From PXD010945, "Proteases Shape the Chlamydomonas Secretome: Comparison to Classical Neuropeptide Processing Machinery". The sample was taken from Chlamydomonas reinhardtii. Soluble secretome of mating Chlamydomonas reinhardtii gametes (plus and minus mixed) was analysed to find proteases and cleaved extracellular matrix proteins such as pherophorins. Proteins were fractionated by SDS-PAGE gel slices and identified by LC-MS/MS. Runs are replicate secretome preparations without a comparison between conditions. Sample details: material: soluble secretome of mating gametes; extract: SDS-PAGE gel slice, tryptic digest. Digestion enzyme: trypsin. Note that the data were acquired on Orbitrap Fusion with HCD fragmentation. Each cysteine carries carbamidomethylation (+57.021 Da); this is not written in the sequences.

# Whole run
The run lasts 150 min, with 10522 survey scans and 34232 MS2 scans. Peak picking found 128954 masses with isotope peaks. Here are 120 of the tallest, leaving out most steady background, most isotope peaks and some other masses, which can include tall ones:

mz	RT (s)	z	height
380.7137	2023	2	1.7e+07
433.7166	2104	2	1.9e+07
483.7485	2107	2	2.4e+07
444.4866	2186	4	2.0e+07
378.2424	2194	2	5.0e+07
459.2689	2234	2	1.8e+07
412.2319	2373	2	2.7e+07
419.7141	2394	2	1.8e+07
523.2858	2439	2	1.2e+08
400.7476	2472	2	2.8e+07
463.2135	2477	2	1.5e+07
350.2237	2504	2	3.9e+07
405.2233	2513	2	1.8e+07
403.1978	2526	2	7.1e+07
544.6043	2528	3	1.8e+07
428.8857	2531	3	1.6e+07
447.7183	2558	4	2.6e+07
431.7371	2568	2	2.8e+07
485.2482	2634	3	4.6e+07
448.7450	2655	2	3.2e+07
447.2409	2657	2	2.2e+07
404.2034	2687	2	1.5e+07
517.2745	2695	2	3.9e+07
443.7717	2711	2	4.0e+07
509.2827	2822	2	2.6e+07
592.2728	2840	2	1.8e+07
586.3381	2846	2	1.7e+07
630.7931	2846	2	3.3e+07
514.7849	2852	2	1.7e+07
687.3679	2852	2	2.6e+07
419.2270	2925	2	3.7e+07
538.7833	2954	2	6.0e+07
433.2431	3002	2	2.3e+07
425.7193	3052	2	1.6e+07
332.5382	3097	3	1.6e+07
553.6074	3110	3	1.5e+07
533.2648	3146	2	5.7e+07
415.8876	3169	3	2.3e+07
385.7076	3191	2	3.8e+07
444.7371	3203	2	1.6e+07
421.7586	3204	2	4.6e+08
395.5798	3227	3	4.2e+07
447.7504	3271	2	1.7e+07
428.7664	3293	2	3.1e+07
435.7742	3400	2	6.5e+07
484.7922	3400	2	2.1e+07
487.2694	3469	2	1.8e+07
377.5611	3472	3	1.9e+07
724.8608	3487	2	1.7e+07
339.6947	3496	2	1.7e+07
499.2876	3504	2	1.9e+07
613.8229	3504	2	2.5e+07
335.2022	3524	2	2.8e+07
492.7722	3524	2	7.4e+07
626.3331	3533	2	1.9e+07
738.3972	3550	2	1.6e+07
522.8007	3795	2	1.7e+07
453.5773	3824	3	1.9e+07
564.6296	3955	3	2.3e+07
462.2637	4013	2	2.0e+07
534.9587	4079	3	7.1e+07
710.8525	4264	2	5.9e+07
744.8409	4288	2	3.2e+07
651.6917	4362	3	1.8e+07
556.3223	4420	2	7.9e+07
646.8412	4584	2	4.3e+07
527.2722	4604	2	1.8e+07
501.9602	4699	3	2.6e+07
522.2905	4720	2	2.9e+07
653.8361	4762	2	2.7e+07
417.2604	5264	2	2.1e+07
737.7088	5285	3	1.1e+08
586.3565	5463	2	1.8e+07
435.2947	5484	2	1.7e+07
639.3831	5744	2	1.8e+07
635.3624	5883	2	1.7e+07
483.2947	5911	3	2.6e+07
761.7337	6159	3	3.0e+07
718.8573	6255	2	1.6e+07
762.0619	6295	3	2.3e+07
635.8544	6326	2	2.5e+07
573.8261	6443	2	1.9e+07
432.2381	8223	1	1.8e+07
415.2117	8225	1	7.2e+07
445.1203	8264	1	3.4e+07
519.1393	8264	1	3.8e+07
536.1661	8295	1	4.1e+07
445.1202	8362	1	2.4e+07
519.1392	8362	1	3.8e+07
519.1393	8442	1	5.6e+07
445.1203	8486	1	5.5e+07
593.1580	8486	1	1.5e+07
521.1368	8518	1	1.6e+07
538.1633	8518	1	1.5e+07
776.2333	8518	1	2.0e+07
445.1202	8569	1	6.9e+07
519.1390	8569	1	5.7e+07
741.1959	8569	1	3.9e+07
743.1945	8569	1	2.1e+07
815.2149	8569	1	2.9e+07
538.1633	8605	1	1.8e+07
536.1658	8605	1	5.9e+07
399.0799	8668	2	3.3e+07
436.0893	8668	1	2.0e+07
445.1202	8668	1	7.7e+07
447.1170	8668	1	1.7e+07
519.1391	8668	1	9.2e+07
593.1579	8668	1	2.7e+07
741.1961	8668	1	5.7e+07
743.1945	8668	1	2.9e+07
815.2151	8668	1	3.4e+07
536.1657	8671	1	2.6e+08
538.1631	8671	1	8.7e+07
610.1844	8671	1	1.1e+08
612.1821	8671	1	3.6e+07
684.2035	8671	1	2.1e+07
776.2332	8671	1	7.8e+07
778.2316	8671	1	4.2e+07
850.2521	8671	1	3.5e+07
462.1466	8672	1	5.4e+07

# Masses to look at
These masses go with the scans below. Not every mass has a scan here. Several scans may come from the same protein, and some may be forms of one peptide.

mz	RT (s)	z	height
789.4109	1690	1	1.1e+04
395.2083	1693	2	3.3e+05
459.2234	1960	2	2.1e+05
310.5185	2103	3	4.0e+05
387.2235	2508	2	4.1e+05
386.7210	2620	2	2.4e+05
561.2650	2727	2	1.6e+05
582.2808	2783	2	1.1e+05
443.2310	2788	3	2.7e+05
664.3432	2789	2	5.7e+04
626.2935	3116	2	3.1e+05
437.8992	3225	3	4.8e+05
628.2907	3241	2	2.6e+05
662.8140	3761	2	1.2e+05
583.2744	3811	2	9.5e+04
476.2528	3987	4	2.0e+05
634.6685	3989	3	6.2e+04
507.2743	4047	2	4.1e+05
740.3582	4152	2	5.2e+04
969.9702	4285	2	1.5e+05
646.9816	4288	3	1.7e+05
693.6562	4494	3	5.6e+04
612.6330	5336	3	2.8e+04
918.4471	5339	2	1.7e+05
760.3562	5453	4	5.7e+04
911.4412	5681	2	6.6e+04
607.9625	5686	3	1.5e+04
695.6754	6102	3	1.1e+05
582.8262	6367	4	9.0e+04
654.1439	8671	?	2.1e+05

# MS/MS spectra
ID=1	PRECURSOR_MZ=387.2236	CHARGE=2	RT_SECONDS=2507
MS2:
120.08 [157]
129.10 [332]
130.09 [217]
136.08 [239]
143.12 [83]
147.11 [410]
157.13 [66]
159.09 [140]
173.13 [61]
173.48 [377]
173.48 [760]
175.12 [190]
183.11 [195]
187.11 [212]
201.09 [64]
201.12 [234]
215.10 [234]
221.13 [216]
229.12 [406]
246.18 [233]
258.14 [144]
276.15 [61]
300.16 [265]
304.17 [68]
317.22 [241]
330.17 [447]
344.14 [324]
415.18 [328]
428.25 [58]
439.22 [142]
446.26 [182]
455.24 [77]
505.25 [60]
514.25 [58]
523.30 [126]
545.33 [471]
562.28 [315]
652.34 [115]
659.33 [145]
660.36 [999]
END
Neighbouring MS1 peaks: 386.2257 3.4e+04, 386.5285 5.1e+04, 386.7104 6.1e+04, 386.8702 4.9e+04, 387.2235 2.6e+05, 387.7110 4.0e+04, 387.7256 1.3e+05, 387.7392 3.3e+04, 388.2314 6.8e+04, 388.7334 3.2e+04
Suggested sequence: IDVEAVK (confidence 0.99)
From: histidinol-phosphate transaminase (CHLRE_16g672385v5, A8J3D3)
Labelled peaks: [(129.10, "y1-H2O"), (130.09, "y1-NH3"), (147.11, "y1"), (201.12, "a2"), (229.12, "b2"), (246.18, "y2"), (300.16, "int. VEA"), (317.22, "y3"), (344.14, "int. DVE"), (415.18, "int. DVEA"), (428.25, "y4-H2O"), (439.22, "b4-H2O"), (446.26, "y4"), (545.33, "y5"), (660.36, "y6")]

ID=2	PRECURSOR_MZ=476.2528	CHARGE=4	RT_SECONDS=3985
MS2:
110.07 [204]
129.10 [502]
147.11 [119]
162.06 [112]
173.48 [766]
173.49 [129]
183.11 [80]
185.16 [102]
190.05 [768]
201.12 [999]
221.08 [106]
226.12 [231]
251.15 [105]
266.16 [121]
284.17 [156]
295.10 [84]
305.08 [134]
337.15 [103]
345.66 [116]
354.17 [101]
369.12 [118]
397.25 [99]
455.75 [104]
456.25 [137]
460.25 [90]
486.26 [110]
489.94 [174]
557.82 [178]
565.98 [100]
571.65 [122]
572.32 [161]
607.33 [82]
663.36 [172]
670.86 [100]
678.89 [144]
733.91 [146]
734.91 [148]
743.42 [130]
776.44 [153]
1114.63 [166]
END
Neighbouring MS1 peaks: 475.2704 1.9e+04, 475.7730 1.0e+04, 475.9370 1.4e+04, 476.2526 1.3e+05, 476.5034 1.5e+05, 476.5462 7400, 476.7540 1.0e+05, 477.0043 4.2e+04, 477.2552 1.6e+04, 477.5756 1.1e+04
Suggested sequence: [Acetyl]-M[Oxidation]DLQNKPQILEHLHK (confidence 0.99)
From: Dynein axonemal assembly factor 10 (dnaaf10, A8J3F6)
Labelled peaks: [(110.07, "immonium H"), (129.10, "y1-H2O"), (147.11, "y1"), (162.06, "a1"), (190.05, "b1"), (266.16, "y2-H2O"), (284.17, "y2"), (305.08, "b2"), (354.17, "b3-CH4SO"), (397.25, "y3"), (460.25, "precursor-CH4SO++++"), (557.82, "y9++"), (571.65, "y14+++"), (663.36, "y5"), (678.89, "y11++"), (733.91, "y12-H2O++"), (776.44, "y6"), (1114.63, "y9")]

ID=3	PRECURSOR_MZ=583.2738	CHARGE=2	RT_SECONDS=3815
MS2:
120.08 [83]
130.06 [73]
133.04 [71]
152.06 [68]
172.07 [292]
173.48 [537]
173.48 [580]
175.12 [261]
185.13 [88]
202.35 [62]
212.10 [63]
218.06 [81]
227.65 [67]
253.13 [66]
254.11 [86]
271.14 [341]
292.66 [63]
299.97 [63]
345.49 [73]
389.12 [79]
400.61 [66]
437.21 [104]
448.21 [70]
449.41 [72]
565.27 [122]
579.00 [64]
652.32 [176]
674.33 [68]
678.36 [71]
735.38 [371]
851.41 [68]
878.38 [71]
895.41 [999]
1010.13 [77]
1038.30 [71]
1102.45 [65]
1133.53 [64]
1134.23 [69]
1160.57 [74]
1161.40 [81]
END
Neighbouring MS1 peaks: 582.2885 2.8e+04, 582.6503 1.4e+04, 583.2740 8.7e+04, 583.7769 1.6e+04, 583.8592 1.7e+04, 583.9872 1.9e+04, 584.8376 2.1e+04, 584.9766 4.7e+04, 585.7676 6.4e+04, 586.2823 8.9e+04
Suggested sequence: NGVCGLQFDR (confidence 0.99)
From: Dynein axonemal assembly factor 10 (dnaaf10, A8J3F6)
Labelled peaks: [(120.08, "immonium F"), (133.04, "immonium C(cam)"), (172.07, "b2"), (175.12, "y1"), (218.06, "int. CG"), (253.13, "b3-H2O"), (254.11, "b3-NH3"), (271.14, "b3"), (437.21, "y3"), (448.21, "y7++"), (565.27, "y4"), (678.36, "y5"), (735.38, "y6"), (878.38, "y7-NH3"), (895.41, "y7")]

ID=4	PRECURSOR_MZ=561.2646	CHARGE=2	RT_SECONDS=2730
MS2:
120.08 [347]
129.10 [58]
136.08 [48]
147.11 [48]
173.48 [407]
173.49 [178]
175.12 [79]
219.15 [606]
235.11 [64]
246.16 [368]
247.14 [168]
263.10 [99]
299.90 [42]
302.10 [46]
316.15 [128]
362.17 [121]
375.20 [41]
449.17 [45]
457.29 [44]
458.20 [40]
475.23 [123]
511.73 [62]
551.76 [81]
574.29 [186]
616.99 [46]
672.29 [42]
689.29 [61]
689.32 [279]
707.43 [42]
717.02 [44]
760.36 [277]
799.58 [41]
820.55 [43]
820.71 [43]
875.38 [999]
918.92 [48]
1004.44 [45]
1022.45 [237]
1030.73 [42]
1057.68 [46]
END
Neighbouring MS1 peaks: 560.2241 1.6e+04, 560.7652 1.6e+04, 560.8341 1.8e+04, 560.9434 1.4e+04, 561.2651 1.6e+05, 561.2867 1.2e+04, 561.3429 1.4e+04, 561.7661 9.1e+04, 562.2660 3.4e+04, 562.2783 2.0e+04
Suggested sequence: VFDADVNDAR (confidence 0.99)
From: histidinol-phosphate transaminase (CHLRE_16g672385v5, A8J3D3)
Labelled peaks: [(120.08, "immonium F"), (175.12, "y1"), (219.15, "a2"), (235.11, "int. FD-CO"), (246.16, "y2"), (247.14, "b2"), (263.10, "int. FD"), (302.10, "int. DAD"), (362.17, "b3"), (449.17, "int. FDAD"), (458.20, "y4-NH3"), (475.23, "y4"), (511.73, "y9++"), (574.29, "y5"), (672.29, "y6-NH3"), (689.32, "y6"), (760.36, "y7"), (875.38, "y8"), (1004.44, "y9-H2O"), (1022.45, "y9")]

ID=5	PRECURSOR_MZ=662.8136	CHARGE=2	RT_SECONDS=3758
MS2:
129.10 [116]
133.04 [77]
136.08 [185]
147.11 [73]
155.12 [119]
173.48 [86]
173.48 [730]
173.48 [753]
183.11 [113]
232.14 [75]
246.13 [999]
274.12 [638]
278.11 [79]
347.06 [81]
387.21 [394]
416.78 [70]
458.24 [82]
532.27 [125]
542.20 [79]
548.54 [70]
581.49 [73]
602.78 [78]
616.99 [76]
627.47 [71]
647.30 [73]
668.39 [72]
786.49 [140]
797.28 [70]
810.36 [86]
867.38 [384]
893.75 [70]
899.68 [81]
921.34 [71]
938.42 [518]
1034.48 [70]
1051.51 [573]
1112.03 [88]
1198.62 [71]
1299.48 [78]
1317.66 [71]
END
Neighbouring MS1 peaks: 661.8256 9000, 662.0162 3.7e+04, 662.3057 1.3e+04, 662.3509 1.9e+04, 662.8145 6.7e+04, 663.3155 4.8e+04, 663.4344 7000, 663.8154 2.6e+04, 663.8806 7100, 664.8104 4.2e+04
Suggested sequence: CLLAGYDNGDVK (confidence 0.99)
From: Dynein axonemal assembly factor 10 (dnaaf10, A8J3F6)
Labelled peaks: [(129.10, "y1-H2O"), (133.04, "a1"), (136.08, "immonium Y"), (147.11, "y1"), (246.13, "a2"), (274.12, "b2"), (387.21, "b3"), (458.24, "b4"), (532.27, "y5"), (647.30, "y6"), (810.36, "y7"), (867.38, "y8"), (938.42, "y9"), (1034.48, "y10-NH3"), (1051.51, "y10")]

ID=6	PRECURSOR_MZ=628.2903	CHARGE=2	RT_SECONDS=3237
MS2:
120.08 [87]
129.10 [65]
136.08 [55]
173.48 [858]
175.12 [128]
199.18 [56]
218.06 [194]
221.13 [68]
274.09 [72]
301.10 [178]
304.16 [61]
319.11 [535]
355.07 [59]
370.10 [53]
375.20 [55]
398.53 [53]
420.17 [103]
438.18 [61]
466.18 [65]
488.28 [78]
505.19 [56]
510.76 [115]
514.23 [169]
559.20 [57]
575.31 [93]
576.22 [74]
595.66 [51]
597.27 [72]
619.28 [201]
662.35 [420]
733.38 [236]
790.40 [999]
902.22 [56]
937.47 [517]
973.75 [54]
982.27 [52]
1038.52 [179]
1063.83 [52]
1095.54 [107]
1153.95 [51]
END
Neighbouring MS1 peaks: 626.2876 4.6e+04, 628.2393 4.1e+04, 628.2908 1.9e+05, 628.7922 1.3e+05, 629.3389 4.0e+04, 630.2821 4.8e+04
Suggested sequence: CGTFGASSLAER (confidence 0.99)
From: Dynein axonemal assembly factor 10 (dnaaf10, A8J3F6)
Labelled peaks: [(120.08, "immonium F"), (175.12, "y1"), (218.06, "b2"), (301.10, "b3-H2O"), (304.16, "y2"), (319.11, "b3"), (375.20, "y3"), (438.18, "a4"), (466.18, "b4"), (488.28, "y4"), (505.19, "b5-H2O"), (510.76, "y10-H2O++"), (575.31, "y5"), (576.22, "b6-H2O"), (619.28, "precursor-H2O++"), (662.35, "y6"), (733.38, "y7"), (790.40, "y8"), (937.47, "y9"), (1038.52, "y10"), (1095.54, "y11")]

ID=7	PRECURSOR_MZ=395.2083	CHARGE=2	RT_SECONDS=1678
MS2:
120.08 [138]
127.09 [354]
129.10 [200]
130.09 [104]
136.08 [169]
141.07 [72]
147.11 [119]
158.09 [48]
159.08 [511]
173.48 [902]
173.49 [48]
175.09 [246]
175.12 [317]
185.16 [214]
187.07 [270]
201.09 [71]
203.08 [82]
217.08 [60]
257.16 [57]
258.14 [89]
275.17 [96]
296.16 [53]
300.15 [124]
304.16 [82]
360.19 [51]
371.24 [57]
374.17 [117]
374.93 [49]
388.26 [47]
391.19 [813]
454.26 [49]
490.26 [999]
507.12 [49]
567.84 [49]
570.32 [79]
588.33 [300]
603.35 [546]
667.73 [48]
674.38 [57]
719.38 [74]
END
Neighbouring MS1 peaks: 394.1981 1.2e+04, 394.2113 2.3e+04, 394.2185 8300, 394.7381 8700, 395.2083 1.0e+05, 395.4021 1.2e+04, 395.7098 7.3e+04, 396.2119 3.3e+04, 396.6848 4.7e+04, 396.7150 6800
Suggested sequence: DALVSER (confidence 0.99)
From: histidinol-phosphate transaminase (CHLRE_16g672385v5, A8J3D3)
Labelled peaks: [(158.09, "y1-NH3"), (159.08, "a2"), (175.12, "y1"), (187.07, "b2"), (217.08, "int. SE"), (300.15, "b3"), (304.16, "y2"), (374.17, "y3-NH3"), (391.19, "y3"), (490.26, "y4"), (603.35, "y5"), (674.38, "y6")]

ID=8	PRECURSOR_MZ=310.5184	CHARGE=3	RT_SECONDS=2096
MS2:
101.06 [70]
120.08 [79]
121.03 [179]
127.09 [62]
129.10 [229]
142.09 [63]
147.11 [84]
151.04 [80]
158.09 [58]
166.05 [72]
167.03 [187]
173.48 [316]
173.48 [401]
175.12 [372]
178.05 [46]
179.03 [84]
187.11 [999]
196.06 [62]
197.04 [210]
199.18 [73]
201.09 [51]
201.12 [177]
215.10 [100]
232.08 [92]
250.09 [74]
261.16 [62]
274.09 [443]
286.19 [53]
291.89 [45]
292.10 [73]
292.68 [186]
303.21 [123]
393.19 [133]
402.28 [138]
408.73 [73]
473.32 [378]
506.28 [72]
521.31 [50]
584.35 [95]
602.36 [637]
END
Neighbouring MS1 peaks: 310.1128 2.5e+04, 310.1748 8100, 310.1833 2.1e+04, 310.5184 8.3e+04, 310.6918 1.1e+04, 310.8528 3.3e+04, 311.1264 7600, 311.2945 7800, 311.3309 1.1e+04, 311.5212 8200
Against scan 1, this peptide measures about 156.10 Da heavier. Shifted by that mass: scan 1's y1 to 303.21 (y2 here), y2 to 402.28 (y3 here), y3 to 473.32 (y4 here), y4 to 602.36 (y5 here).
Suggested sequence: IDVEAVKR (confidence 0.99)
From: histidinol-phosphate transaminase (CHLRE_16g672385v5, A8J3D3)
Labelled peaks: [(158.09, "y1-NH3"), (175.12, "y1"), (201.12, "a2"), (286.19, "y2-NH3"), (292.68, "y5-H2O++"), (303.21, "y2"), (402.28, "y3"), (408.73, "y7++"), (473.32, "y4"), (584.35, "y5-H2O"), (602.36, "y5")]

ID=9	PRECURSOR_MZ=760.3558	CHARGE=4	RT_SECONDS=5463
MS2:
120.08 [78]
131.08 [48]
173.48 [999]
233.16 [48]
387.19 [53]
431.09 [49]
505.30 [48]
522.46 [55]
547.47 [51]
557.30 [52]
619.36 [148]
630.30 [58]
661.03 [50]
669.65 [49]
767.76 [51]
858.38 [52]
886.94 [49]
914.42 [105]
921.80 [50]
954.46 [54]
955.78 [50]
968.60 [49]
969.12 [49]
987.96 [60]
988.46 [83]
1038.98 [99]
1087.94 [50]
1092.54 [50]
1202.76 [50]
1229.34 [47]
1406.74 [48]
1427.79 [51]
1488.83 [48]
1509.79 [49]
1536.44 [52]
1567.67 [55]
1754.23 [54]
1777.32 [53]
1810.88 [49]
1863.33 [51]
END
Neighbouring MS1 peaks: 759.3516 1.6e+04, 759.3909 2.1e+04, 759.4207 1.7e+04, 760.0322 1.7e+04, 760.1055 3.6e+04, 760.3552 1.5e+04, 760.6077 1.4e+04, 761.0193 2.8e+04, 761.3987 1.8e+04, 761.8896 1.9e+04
Suggested sequence: not identified

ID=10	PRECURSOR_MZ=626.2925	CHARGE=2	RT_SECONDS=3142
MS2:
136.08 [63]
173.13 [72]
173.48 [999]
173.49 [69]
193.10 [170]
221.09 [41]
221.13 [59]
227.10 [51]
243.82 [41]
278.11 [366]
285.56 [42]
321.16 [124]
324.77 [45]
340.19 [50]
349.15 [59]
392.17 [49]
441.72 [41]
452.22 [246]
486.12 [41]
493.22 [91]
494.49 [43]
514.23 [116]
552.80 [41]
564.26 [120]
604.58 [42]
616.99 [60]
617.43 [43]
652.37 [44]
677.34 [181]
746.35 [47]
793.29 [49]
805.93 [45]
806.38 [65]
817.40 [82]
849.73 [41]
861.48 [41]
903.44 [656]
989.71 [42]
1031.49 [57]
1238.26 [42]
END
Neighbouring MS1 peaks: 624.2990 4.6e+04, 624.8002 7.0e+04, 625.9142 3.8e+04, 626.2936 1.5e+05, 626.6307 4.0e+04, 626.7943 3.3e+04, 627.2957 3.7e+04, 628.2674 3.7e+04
Suggested sequence: GYGAPELATCGR (confidence 0.99)
From: Dynein axonemal assembly factor 10 (dnaaf10, A8J3F6)
Labelled peaks: [(136.08, "immonium Y"), (193.10, "a2"), (221.09, "b2"), (227.10, "int. PE"), (278.11, "b3"), (321.16, "a4"), (340.19, "int. PEL"), (349.15, "b4"), (392.17, "y3"), (452.22, "y8++"), (493.22, "y4"), (564.26, "y5"), (677.34, "y6"), (806.38, "y7"), (903.44, "y8"), (1031.49, "y10")]

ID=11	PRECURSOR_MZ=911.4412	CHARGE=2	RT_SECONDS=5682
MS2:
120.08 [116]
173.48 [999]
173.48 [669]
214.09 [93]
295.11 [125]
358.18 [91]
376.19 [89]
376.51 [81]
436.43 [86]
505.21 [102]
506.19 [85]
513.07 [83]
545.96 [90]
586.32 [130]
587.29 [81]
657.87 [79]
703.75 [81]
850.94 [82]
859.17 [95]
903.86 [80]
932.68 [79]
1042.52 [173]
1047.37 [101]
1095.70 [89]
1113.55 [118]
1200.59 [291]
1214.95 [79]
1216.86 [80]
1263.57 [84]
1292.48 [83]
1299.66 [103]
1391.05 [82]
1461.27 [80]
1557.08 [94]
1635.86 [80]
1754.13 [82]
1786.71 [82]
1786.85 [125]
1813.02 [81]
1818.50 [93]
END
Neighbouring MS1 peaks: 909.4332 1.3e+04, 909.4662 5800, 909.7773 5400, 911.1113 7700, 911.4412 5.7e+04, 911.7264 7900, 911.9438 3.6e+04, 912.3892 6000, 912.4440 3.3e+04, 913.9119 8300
Suggested sequence: EVFM[Oxidation]VSAGDGNLYLYK (confidence 0.90)
From: Dynein axonemal assembly factor 10 (dnaaf10, A8J3F6)
Labelled peaks: [(120.08, "immonium F"), (358.18, "b3-H2O"), (376.19, "b3"), (505.21, "b4-H2O"), (586.32, "y4"), (1042.52, "y9"), (1113.55, "y10"), (1200.59, "y11"), (1299.66, "y12")]

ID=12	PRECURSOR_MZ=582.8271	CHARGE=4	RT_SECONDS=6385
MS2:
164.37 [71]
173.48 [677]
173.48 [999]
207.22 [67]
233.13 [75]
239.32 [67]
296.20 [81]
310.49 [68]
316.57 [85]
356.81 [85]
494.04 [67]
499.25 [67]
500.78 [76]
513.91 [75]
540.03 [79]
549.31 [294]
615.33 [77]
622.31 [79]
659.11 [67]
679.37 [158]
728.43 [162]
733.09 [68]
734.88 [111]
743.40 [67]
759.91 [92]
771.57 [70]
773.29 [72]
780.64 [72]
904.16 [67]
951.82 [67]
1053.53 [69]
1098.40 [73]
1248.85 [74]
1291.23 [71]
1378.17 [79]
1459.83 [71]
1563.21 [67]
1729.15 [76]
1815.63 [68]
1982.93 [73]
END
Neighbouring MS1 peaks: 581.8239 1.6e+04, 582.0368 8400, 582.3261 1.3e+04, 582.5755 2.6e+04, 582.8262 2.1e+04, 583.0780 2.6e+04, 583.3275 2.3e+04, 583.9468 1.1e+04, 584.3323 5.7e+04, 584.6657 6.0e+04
Suggested sequence: LKEIPFLEPYPSHANFILAK via the M+1 peak (confidence 0.90)
From: histidinol-phosphate transaminase (CHLRE_16g672385v5, A8J3D3)
Labelled peaks: [(296.20, "y5++"), (500.78, "y9++"), (549.31, "y10++"), (615.33, "y16+++"), (679.37, "y12++"), (728.43, "b6"), (734.88, "y13-H2O++")]

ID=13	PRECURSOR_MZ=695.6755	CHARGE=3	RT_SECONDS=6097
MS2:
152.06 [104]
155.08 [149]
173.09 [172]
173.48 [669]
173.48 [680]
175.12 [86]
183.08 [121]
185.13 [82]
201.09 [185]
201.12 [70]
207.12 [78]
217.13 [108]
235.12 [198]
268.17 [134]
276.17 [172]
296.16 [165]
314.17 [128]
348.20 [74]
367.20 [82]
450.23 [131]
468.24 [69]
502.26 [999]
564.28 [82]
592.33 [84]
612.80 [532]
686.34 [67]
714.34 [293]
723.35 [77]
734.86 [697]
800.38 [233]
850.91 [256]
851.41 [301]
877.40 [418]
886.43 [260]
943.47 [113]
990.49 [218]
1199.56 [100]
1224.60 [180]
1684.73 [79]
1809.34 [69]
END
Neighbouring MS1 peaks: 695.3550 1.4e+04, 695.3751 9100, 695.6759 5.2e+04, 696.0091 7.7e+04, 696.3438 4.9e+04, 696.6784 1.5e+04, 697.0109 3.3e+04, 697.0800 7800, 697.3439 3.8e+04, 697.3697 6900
Suggested sequence: EALATMPFPHIYPDPETR (confidence 0.99)
From: histidinol-phosphate transaminase (CHLRE_16g672385v5, A8J3D3)
Labelled peaks: [(173.09, "a2"), (175.12, "y1"), (183.08, "b2-H2O"), (185.13, "int. AL"), (201.09, "b2"), (207.12, "int. PH-CO"), (235.12, "int. PH"), (276.17, "y2"), (296.16, "b3-H2O"), (314.17, "b3"), (348.20, "int. PHI"), (367.20, "b4-H2O"), (468.24, "b5-H2O"), (502.26, "y4"), (564.28, "y9++"), (592.33, "int. PFPHI"), (612.80, "y10++"), (686.34, "b12++"), (714.34, "b7"), (723.35, "int. PHIYPD"), (734.86, "b13++"), (800.38, "y13++"), (850.91, "y14++"), (851.41, "y14++ iso1"), (877.40, "y7"), (886.43, "y15++"), (990.49, "y8"), (1224.60, "y10")]

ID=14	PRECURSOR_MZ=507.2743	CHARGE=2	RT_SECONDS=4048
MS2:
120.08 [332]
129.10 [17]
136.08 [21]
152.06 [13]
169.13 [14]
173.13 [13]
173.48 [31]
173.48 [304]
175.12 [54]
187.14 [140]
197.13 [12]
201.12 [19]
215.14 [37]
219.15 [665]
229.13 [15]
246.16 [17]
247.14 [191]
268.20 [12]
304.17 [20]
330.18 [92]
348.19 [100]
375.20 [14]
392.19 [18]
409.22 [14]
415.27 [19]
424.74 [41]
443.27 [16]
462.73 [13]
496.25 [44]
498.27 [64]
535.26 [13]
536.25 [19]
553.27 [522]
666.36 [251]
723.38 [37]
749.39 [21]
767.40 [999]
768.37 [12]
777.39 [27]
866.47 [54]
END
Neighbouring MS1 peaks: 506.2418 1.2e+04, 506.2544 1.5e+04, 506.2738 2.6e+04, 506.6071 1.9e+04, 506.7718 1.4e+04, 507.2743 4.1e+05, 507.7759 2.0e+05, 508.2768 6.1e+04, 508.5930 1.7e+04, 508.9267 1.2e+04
Suggested sequence: FVTLGSYAR (confidence 0.99)
From: Dynein axonemal assembly factor 10 (dnaaf10, A8J3F6)
Labelled peaks: [(120.08, "immonium F"), (136.08, "immonium Y"), (173.13, "int. VT-CO"), (175.12, "y1"), (187.14, "int. TL-CO"), (197.13, "int. TL-H2O"), (201.12, "int. VT"), (215.14, "int. TL"), (219.15, "a2"), (246.16, "y2"), (247.14, "b2"), (330.18, "b3-H2O"), (348.19, "b3"), (375.20, "y7-H2O++"), (392.19, "y3-NH3"), (409.22, "y3"), (424.74, "y8-H2O++"), (443.27, "b4-H2O"), (496.25, "y4"), (498.27, "precursor-H2O++"), (535.26, "y5-H2O"), (536.25, "y5-NH3"), (553.27, "y5"), (666.36, "y6"), (749.39, "y7-H2O"), (767.40, "y7"), (866.47, "y8")]

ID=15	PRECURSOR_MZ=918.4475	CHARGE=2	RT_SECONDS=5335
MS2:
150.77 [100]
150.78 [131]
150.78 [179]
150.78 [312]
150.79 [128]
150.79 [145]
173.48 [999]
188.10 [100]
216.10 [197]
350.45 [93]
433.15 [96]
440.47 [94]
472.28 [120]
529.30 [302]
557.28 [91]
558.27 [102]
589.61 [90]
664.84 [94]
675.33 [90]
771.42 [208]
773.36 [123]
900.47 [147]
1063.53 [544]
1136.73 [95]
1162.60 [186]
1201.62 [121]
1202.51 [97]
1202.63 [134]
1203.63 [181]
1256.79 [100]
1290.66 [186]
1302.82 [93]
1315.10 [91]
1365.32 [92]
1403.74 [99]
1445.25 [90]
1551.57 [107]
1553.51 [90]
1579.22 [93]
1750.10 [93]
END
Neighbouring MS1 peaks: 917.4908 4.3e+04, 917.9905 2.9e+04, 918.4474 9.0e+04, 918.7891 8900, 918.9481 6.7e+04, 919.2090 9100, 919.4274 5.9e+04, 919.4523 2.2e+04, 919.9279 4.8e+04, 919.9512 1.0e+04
Suggested sequence: NTGCLQVYELEGPDLK (confidence 0.99)
From: Dynein axonemal assembly factor 10 (dnaaf10, A8J3F6)
Labelled peaks: [(188.10, "a2"), (216.10, "b2"), (433.15, "b4"), (472.28, "y4"), (529.30, "y5"), (771.42, "y7"), (773.36, "b7"), (900.47, "y8"), (1063.53, "y9"), (1162.60, "y10"), (1290.66, "y11"), (1403.74, "y12")]

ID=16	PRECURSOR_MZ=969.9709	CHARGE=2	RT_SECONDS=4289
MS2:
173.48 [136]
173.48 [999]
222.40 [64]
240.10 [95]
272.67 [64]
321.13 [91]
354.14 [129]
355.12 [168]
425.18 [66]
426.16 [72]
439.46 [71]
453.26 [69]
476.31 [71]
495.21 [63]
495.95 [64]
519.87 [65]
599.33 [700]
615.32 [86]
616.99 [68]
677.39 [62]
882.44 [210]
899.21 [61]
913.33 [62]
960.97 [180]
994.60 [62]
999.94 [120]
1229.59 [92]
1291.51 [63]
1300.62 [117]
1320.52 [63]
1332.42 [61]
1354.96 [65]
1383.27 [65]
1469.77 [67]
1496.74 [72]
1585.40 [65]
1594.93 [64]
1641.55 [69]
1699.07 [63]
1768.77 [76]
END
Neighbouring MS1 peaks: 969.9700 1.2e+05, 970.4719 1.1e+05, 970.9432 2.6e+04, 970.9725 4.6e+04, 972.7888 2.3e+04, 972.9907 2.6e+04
Suggested sequence: QQDAPVAAFEPADPNNVR (confidence 0.90)
From: Dynein axonemal assembly factor 10 (dnaaf10, A8J3F6)
Labelled peaks: [(240.10, "b2-NH3"), (354.14, "b3-H2O"), (355.12, "b3-NH3"), (425.18, "b4-H2O"), (426.16, "b4-NH3"), (599.33, "y5"), (615.32, "int. PVAAFE"), (882.44, "y8"), (960.97, "precursor-H2O++"), (1229.59, "y11"), (1300.62, "y12"), (1496.74, "y14")]

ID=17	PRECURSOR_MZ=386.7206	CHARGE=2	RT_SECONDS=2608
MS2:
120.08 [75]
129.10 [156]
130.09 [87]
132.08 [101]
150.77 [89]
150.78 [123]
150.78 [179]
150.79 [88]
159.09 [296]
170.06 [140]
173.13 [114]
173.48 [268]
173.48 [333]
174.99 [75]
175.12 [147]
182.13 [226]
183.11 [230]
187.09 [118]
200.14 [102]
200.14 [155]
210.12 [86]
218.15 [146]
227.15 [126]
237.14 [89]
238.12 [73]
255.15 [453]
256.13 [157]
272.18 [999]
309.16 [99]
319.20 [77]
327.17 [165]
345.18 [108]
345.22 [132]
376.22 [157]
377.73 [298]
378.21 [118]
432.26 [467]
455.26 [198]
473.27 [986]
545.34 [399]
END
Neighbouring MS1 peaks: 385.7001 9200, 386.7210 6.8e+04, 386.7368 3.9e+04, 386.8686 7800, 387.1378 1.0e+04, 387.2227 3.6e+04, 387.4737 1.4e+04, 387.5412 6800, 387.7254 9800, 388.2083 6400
Suggested sequence: WIPGTAK (confidence 0.99)
From: Dynein axonemal assembly factor 10 (dnaaf10, A8J3F6)
Labelled peaks: [(129.10, "y1-H2O"), (130.09, "y1-NH3"), (159.09, "immonium W"), (200.14, "y2-H2O"), (218.15, "y2"), (237.14, "y5++"), (238.12, "int. PGT-H2O"), (256.13, "int. PGT"), (272.18, "a2"), (319.20, "y3"), (327.17, "int. PGTA"), (376.22, "y4"), (378.21, "precursor-NH3++"), (455.26, "y5-H2O"), (473.27, "y5")]

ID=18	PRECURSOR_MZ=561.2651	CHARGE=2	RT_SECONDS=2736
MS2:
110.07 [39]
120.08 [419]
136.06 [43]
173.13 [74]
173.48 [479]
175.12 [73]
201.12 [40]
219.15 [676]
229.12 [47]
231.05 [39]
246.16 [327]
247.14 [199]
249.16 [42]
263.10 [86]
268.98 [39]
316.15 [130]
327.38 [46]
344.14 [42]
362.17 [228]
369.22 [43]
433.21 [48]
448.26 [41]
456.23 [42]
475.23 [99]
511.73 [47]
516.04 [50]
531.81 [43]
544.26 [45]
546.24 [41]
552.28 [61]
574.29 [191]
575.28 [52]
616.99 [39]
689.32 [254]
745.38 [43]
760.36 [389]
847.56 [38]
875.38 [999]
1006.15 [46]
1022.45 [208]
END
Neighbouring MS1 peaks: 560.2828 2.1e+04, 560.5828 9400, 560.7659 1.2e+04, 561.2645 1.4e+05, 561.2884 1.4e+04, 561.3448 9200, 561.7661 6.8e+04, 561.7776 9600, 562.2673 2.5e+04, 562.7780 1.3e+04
The same precursor as scan 4 and at about the same time. Shared peaks include that scan's y2, y4, y5, y6, y7, y8, y9 and y9++.
Suggested sequence: VFDADVNDAR (confidence 0.99)
From: histidinol-phosphate transaminase (CHLRE_16g672385v5, A8J3D3)
Labelled peaks: [(120.08, "immonium F"), (175.12, "y1"), (219.15, "a2"), (246.16, "y2"), (247.14, "b2"), (263.10, "int. FD"), (362.17, "b3"), (433.21, "b4"), (475.23, "y4"), (511.73, "y9++"), (574.29, "y5"), (689.32, "y6"), (760.36, "y7"), (875.38, "y8"), (1022.45, "y9")]

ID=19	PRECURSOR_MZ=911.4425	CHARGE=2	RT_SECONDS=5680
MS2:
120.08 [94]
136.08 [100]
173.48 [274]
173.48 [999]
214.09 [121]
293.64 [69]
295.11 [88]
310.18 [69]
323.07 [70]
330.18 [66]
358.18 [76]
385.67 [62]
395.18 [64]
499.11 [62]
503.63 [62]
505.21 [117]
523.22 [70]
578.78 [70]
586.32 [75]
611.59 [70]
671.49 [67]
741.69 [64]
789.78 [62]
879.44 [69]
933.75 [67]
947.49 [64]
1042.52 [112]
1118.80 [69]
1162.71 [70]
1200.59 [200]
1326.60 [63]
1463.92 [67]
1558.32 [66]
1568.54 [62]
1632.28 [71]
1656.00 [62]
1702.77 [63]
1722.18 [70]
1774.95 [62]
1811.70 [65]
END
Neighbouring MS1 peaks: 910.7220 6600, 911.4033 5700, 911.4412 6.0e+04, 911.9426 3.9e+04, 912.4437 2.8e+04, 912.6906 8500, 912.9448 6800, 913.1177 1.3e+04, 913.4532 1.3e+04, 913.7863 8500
The same precursor as scan 11 and at about the same time. Shared peaks include scan 11's y4, y9 and y11.
Suggested sequence: EVFM[Oxidation]VSAGDGNLYLYK (confidence 0.90)
From: Dynein axonemal assembly factor 10 (dnaaf10, A8J3F6)
Labelled peaks: [(120.08, "immonium F"), (136.08, "immonium Y"), (310.18, "y2"), (358.18, "b3-H2O"), (505.21, "b4-H2O"), (523.22, "b4"), (586.32, "y4"), (879.44, "precursor-CH4SO++"), (1042.52, "y9"), (1200.59, "y11")]

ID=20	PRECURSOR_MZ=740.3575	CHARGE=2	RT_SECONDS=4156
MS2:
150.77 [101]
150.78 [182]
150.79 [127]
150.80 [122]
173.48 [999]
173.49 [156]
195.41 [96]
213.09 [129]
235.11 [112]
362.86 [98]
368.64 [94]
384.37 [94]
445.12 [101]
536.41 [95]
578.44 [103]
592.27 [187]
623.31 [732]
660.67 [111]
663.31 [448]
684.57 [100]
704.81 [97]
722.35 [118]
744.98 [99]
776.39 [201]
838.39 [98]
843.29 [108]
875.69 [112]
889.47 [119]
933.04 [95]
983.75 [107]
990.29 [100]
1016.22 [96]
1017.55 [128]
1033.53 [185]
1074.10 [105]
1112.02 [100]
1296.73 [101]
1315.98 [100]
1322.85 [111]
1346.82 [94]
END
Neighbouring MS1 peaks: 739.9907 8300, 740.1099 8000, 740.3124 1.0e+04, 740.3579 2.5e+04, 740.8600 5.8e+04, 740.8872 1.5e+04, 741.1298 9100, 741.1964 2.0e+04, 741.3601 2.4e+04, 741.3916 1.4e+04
Suggested sequence: FSPDGSLLASGSADR (confidence 0.90)
From: Protein Mut11 (Mut11, Q8W1K8)
Labelled peaks: [(235.11, "b2"), (592.27, "y6"), (623.31, "y13++"), (663.31, "y7"), (776.39, "y8"), (889.47, "y9"), (1033.53, "y11")]

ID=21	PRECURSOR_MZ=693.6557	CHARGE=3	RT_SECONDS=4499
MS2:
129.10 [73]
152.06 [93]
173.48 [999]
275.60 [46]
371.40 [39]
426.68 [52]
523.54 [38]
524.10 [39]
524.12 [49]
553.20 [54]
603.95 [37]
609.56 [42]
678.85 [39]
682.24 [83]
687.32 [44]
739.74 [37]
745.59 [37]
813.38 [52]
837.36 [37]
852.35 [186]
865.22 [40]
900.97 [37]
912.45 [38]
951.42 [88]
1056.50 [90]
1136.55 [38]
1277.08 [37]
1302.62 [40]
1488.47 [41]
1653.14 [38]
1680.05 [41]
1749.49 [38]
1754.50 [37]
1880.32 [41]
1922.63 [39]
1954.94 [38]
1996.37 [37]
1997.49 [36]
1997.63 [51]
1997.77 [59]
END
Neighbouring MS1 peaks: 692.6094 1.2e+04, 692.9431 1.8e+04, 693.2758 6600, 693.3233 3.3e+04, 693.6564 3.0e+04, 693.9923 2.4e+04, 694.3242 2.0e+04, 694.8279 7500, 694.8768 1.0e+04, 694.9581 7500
Suggested sequence: DHDGQELGVAGSVEM[Oxidation]LNYK via the M+1 peak (confidence 0.90)
From: Dynein axonemal assembly factor 10 (dnaaf10, A8J3F6)
Labelled peaks: [(129.10, "y1-H2O"), (426.68, "b8++"), (553.20, "b5"), (682.24, "b6"), (687.32, "precursor-H2O+++"), (813.38, "y6"), (852.35, "b8"), (912.45, "y7"), (951.42, "b9"), (1056.50, "y9")]

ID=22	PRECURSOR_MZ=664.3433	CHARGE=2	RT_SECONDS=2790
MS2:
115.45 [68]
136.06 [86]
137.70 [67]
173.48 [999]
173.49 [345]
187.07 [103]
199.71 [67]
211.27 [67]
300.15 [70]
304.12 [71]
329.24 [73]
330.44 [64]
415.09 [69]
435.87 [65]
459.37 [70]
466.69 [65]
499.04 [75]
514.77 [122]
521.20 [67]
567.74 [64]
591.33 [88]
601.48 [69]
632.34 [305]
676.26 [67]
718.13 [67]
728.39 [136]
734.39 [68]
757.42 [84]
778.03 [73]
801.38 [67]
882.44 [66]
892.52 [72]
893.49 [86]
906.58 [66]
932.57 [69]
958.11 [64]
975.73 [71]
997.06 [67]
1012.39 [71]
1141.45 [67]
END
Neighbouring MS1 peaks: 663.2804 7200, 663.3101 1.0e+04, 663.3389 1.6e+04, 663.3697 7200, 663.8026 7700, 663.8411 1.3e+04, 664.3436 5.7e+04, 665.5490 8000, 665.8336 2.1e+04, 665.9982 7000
Suggested sequence: DALATQHGIM[Oxidation]VR (confidence 0.90)
From: histidinol-phosphate transaminase (CHLRE_16g672385v5, A8J3D3)
Labelled peaks: [(187.07, "b2"), (300.15, "b3"), (514.77, "y9++"), (591.33, "y5"), (632.34, "precursor-CH4SO++"), (728.39, "y6"), (893.49, "y8-CH4SO")]

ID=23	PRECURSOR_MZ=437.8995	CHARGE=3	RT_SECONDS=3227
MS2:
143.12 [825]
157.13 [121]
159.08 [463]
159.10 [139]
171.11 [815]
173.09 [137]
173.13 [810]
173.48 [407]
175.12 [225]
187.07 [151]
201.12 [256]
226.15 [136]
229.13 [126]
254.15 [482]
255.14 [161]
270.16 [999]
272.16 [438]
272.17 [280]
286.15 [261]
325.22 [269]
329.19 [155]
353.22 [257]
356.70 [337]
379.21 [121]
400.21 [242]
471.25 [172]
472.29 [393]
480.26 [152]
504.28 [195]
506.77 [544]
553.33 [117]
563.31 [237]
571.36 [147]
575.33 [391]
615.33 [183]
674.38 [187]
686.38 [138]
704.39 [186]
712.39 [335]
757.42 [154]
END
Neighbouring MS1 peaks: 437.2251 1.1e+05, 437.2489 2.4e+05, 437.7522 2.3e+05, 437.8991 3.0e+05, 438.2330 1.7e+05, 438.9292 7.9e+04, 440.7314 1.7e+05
Compared with scan 22, the neutral mass is about 16.00 Da lighter. The peaks in common include that scan's b2. Shifted by that mass, divided by the ion's charge: scan 22's y5 to 575.33, y6 to 712.39, y9++ to 506.77.
Suggested sequence: DALATQHGIMVR (confidence 0.99)
From: histidinol-phosphate transaminase (CHLRE_16g672385v5, A8J3D3)
Labelled peaks: [(159.08, "a2"), (175.12, "y1"), (187.07, "b2"), (272.16, "a3"), (356.70, "y6++"), (471.25, "y8++"), (506.77, "y9++"), (563.31, "y10++"), (575.33, "y5"), (712.39, "y6")]

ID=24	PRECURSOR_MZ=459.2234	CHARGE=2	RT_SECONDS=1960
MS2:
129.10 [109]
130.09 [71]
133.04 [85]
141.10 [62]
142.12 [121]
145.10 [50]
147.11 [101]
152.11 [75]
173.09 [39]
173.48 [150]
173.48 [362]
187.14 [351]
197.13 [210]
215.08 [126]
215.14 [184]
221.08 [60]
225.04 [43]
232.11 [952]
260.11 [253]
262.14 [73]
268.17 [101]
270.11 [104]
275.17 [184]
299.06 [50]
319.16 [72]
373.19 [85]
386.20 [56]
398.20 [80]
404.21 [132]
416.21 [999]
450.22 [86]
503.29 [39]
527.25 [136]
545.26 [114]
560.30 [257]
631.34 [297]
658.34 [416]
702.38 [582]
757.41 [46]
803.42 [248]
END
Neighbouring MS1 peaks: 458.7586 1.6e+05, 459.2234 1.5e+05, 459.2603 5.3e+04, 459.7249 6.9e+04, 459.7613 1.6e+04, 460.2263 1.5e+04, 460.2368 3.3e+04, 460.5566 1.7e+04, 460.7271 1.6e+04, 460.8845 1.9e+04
Suggested sequence: CVLEPGDK (confidence 0.99)
From: histidinol-phosphate transaminase (CHLRE_16g672385v5, A8J3D3)
Labelled peaks: [(129.10, "y1-H2O"), (130.09, "y1-NH3"), (133.04, "a1"), (147.11, "y1"), (232.11, "a2"), (260.11, "b2"), (262.14, "y2"), (270.11, "int. PGD"), (319.16, "y3"), (373.19, "b3"), (398.20, "y4-H2O"), (416.21, "y4"), (450.22, "precursor-H2O++"), (527.25, "y5-H2O"), (545.26, "y5"), (658.34, "y6"), (757.41, "y7")]
Likely also present: LTAAGVEGAK (2+, m/z 458.76): b2 215.14, y3 275.17, y4 404.21, y6 560.30, y7 631.34, y8 702.38, y9 803.42

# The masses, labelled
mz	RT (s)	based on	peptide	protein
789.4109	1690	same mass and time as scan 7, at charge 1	DALVSER	histidinol-phosphate transaminase (A8J3D3)
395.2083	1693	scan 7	DALVSER	histidinol-phosphate transaminase (A8J3D3)
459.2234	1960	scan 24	CVLEPGDK	histidinol-phosphate transaminase (A8J3D3)
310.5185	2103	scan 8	IDVEAVKR	histidinol-phosphate transaminase (A8J3D3)
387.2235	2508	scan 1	IDVEAVK	histidinol-phosphate transaminase (A8J3D3)
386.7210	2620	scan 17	WIPGTAK	dnaaf10
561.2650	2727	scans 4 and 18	VFDADVNDAR	histidinol-phosphate transaminase (A8J3D3)
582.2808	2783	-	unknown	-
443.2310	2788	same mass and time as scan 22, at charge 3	DALATQHGIM[Oxidation]VR	histidinol-phosphate transaminase (A8J3D3)
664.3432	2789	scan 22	DALATQHGIM[Oxidation]VR	histidinol-phosphate transaminase (A8J3D3)
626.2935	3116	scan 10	GYGAPELATCGR	dnaaf10
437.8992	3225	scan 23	DALATQHGIMVR	histidinol-phosphate transaminase (A8J3D3)
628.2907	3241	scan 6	CGTFGASSLAER	dnaaf10
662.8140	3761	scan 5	CLLAGYDNGDVK	dnaaf10
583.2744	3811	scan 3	NGVCGLQFDR	dnaaf10
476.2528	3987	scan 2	[Acetyl]-M[Oxidation]DLQNKPQILEHLHK	dnaaf10
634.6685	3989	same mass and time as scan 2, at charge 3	[Acetyl]-M[Oxidation]DLQNKPQILEHLHK	dnaaf10
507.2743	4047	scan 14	FVTLGSYAR	dnaaf10
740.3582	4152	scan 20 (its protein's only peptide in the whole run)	FSPDGSLLASGSADR	Mut11 (rests on one peptide)
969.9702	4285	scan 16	QQDAPVAAFEPADPNNVR	dnaaf10
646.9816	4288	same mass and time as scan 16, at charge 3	QQDAPVAAFEPADPNNVR	dnaaf10
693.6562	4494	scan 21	DHDGQELGVAGSVEM[Oxidation]LNYK via the M+1 peak	dnaaf10
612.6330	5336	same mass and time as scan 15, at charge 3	NTGCLQVYELEGPDLK	dnaaf10
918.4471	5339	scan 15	NTGCLQVYELEGPDLK	dnaaf10
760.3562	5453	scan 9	unknown	-
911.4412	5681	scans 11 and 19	EVFM[Oxidation]VSAGDGNLYLYK	dnaaf10
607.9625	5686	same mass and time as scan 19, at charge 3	EVFM[Oxidation]VSAGDGNLYLYK	dnaaf10
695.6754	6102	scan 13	EALATMPFPHIYPDPETR	histidinol-phosphate transaminase (A8J3D3)
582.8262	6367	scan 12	LKEIPFLEPYPSHANFILAK via the M+1 peak	histidinol-phosphate transaminase (A8J3D3)
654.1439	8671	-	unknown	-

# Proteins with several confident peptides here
- Scans 1, 4, 7, 8, 12, 13, 18, 22, 23 and 24: 8 peptides of histidinol-phosphate transaminase (CHLRE_16g672385v5, A8J3D3). These scans cover residues 65-82, 115-122, 134-143, 155-162, 287-293, 300-319 and 331-342 of its 373 residues.
- Scans 2, 3, 5, 6, 10, 11, 14, 15, 16, 17, 19 and 21: 11 peptides of Dynein axonemal assembly factor 10 (dnaaf10, A8J3F6). These scans cover residues 1-15, 26-57, 70-81, 126-137, 148-165, 182-193, 210-219, 274-289 and 300-318 of its 358 residues.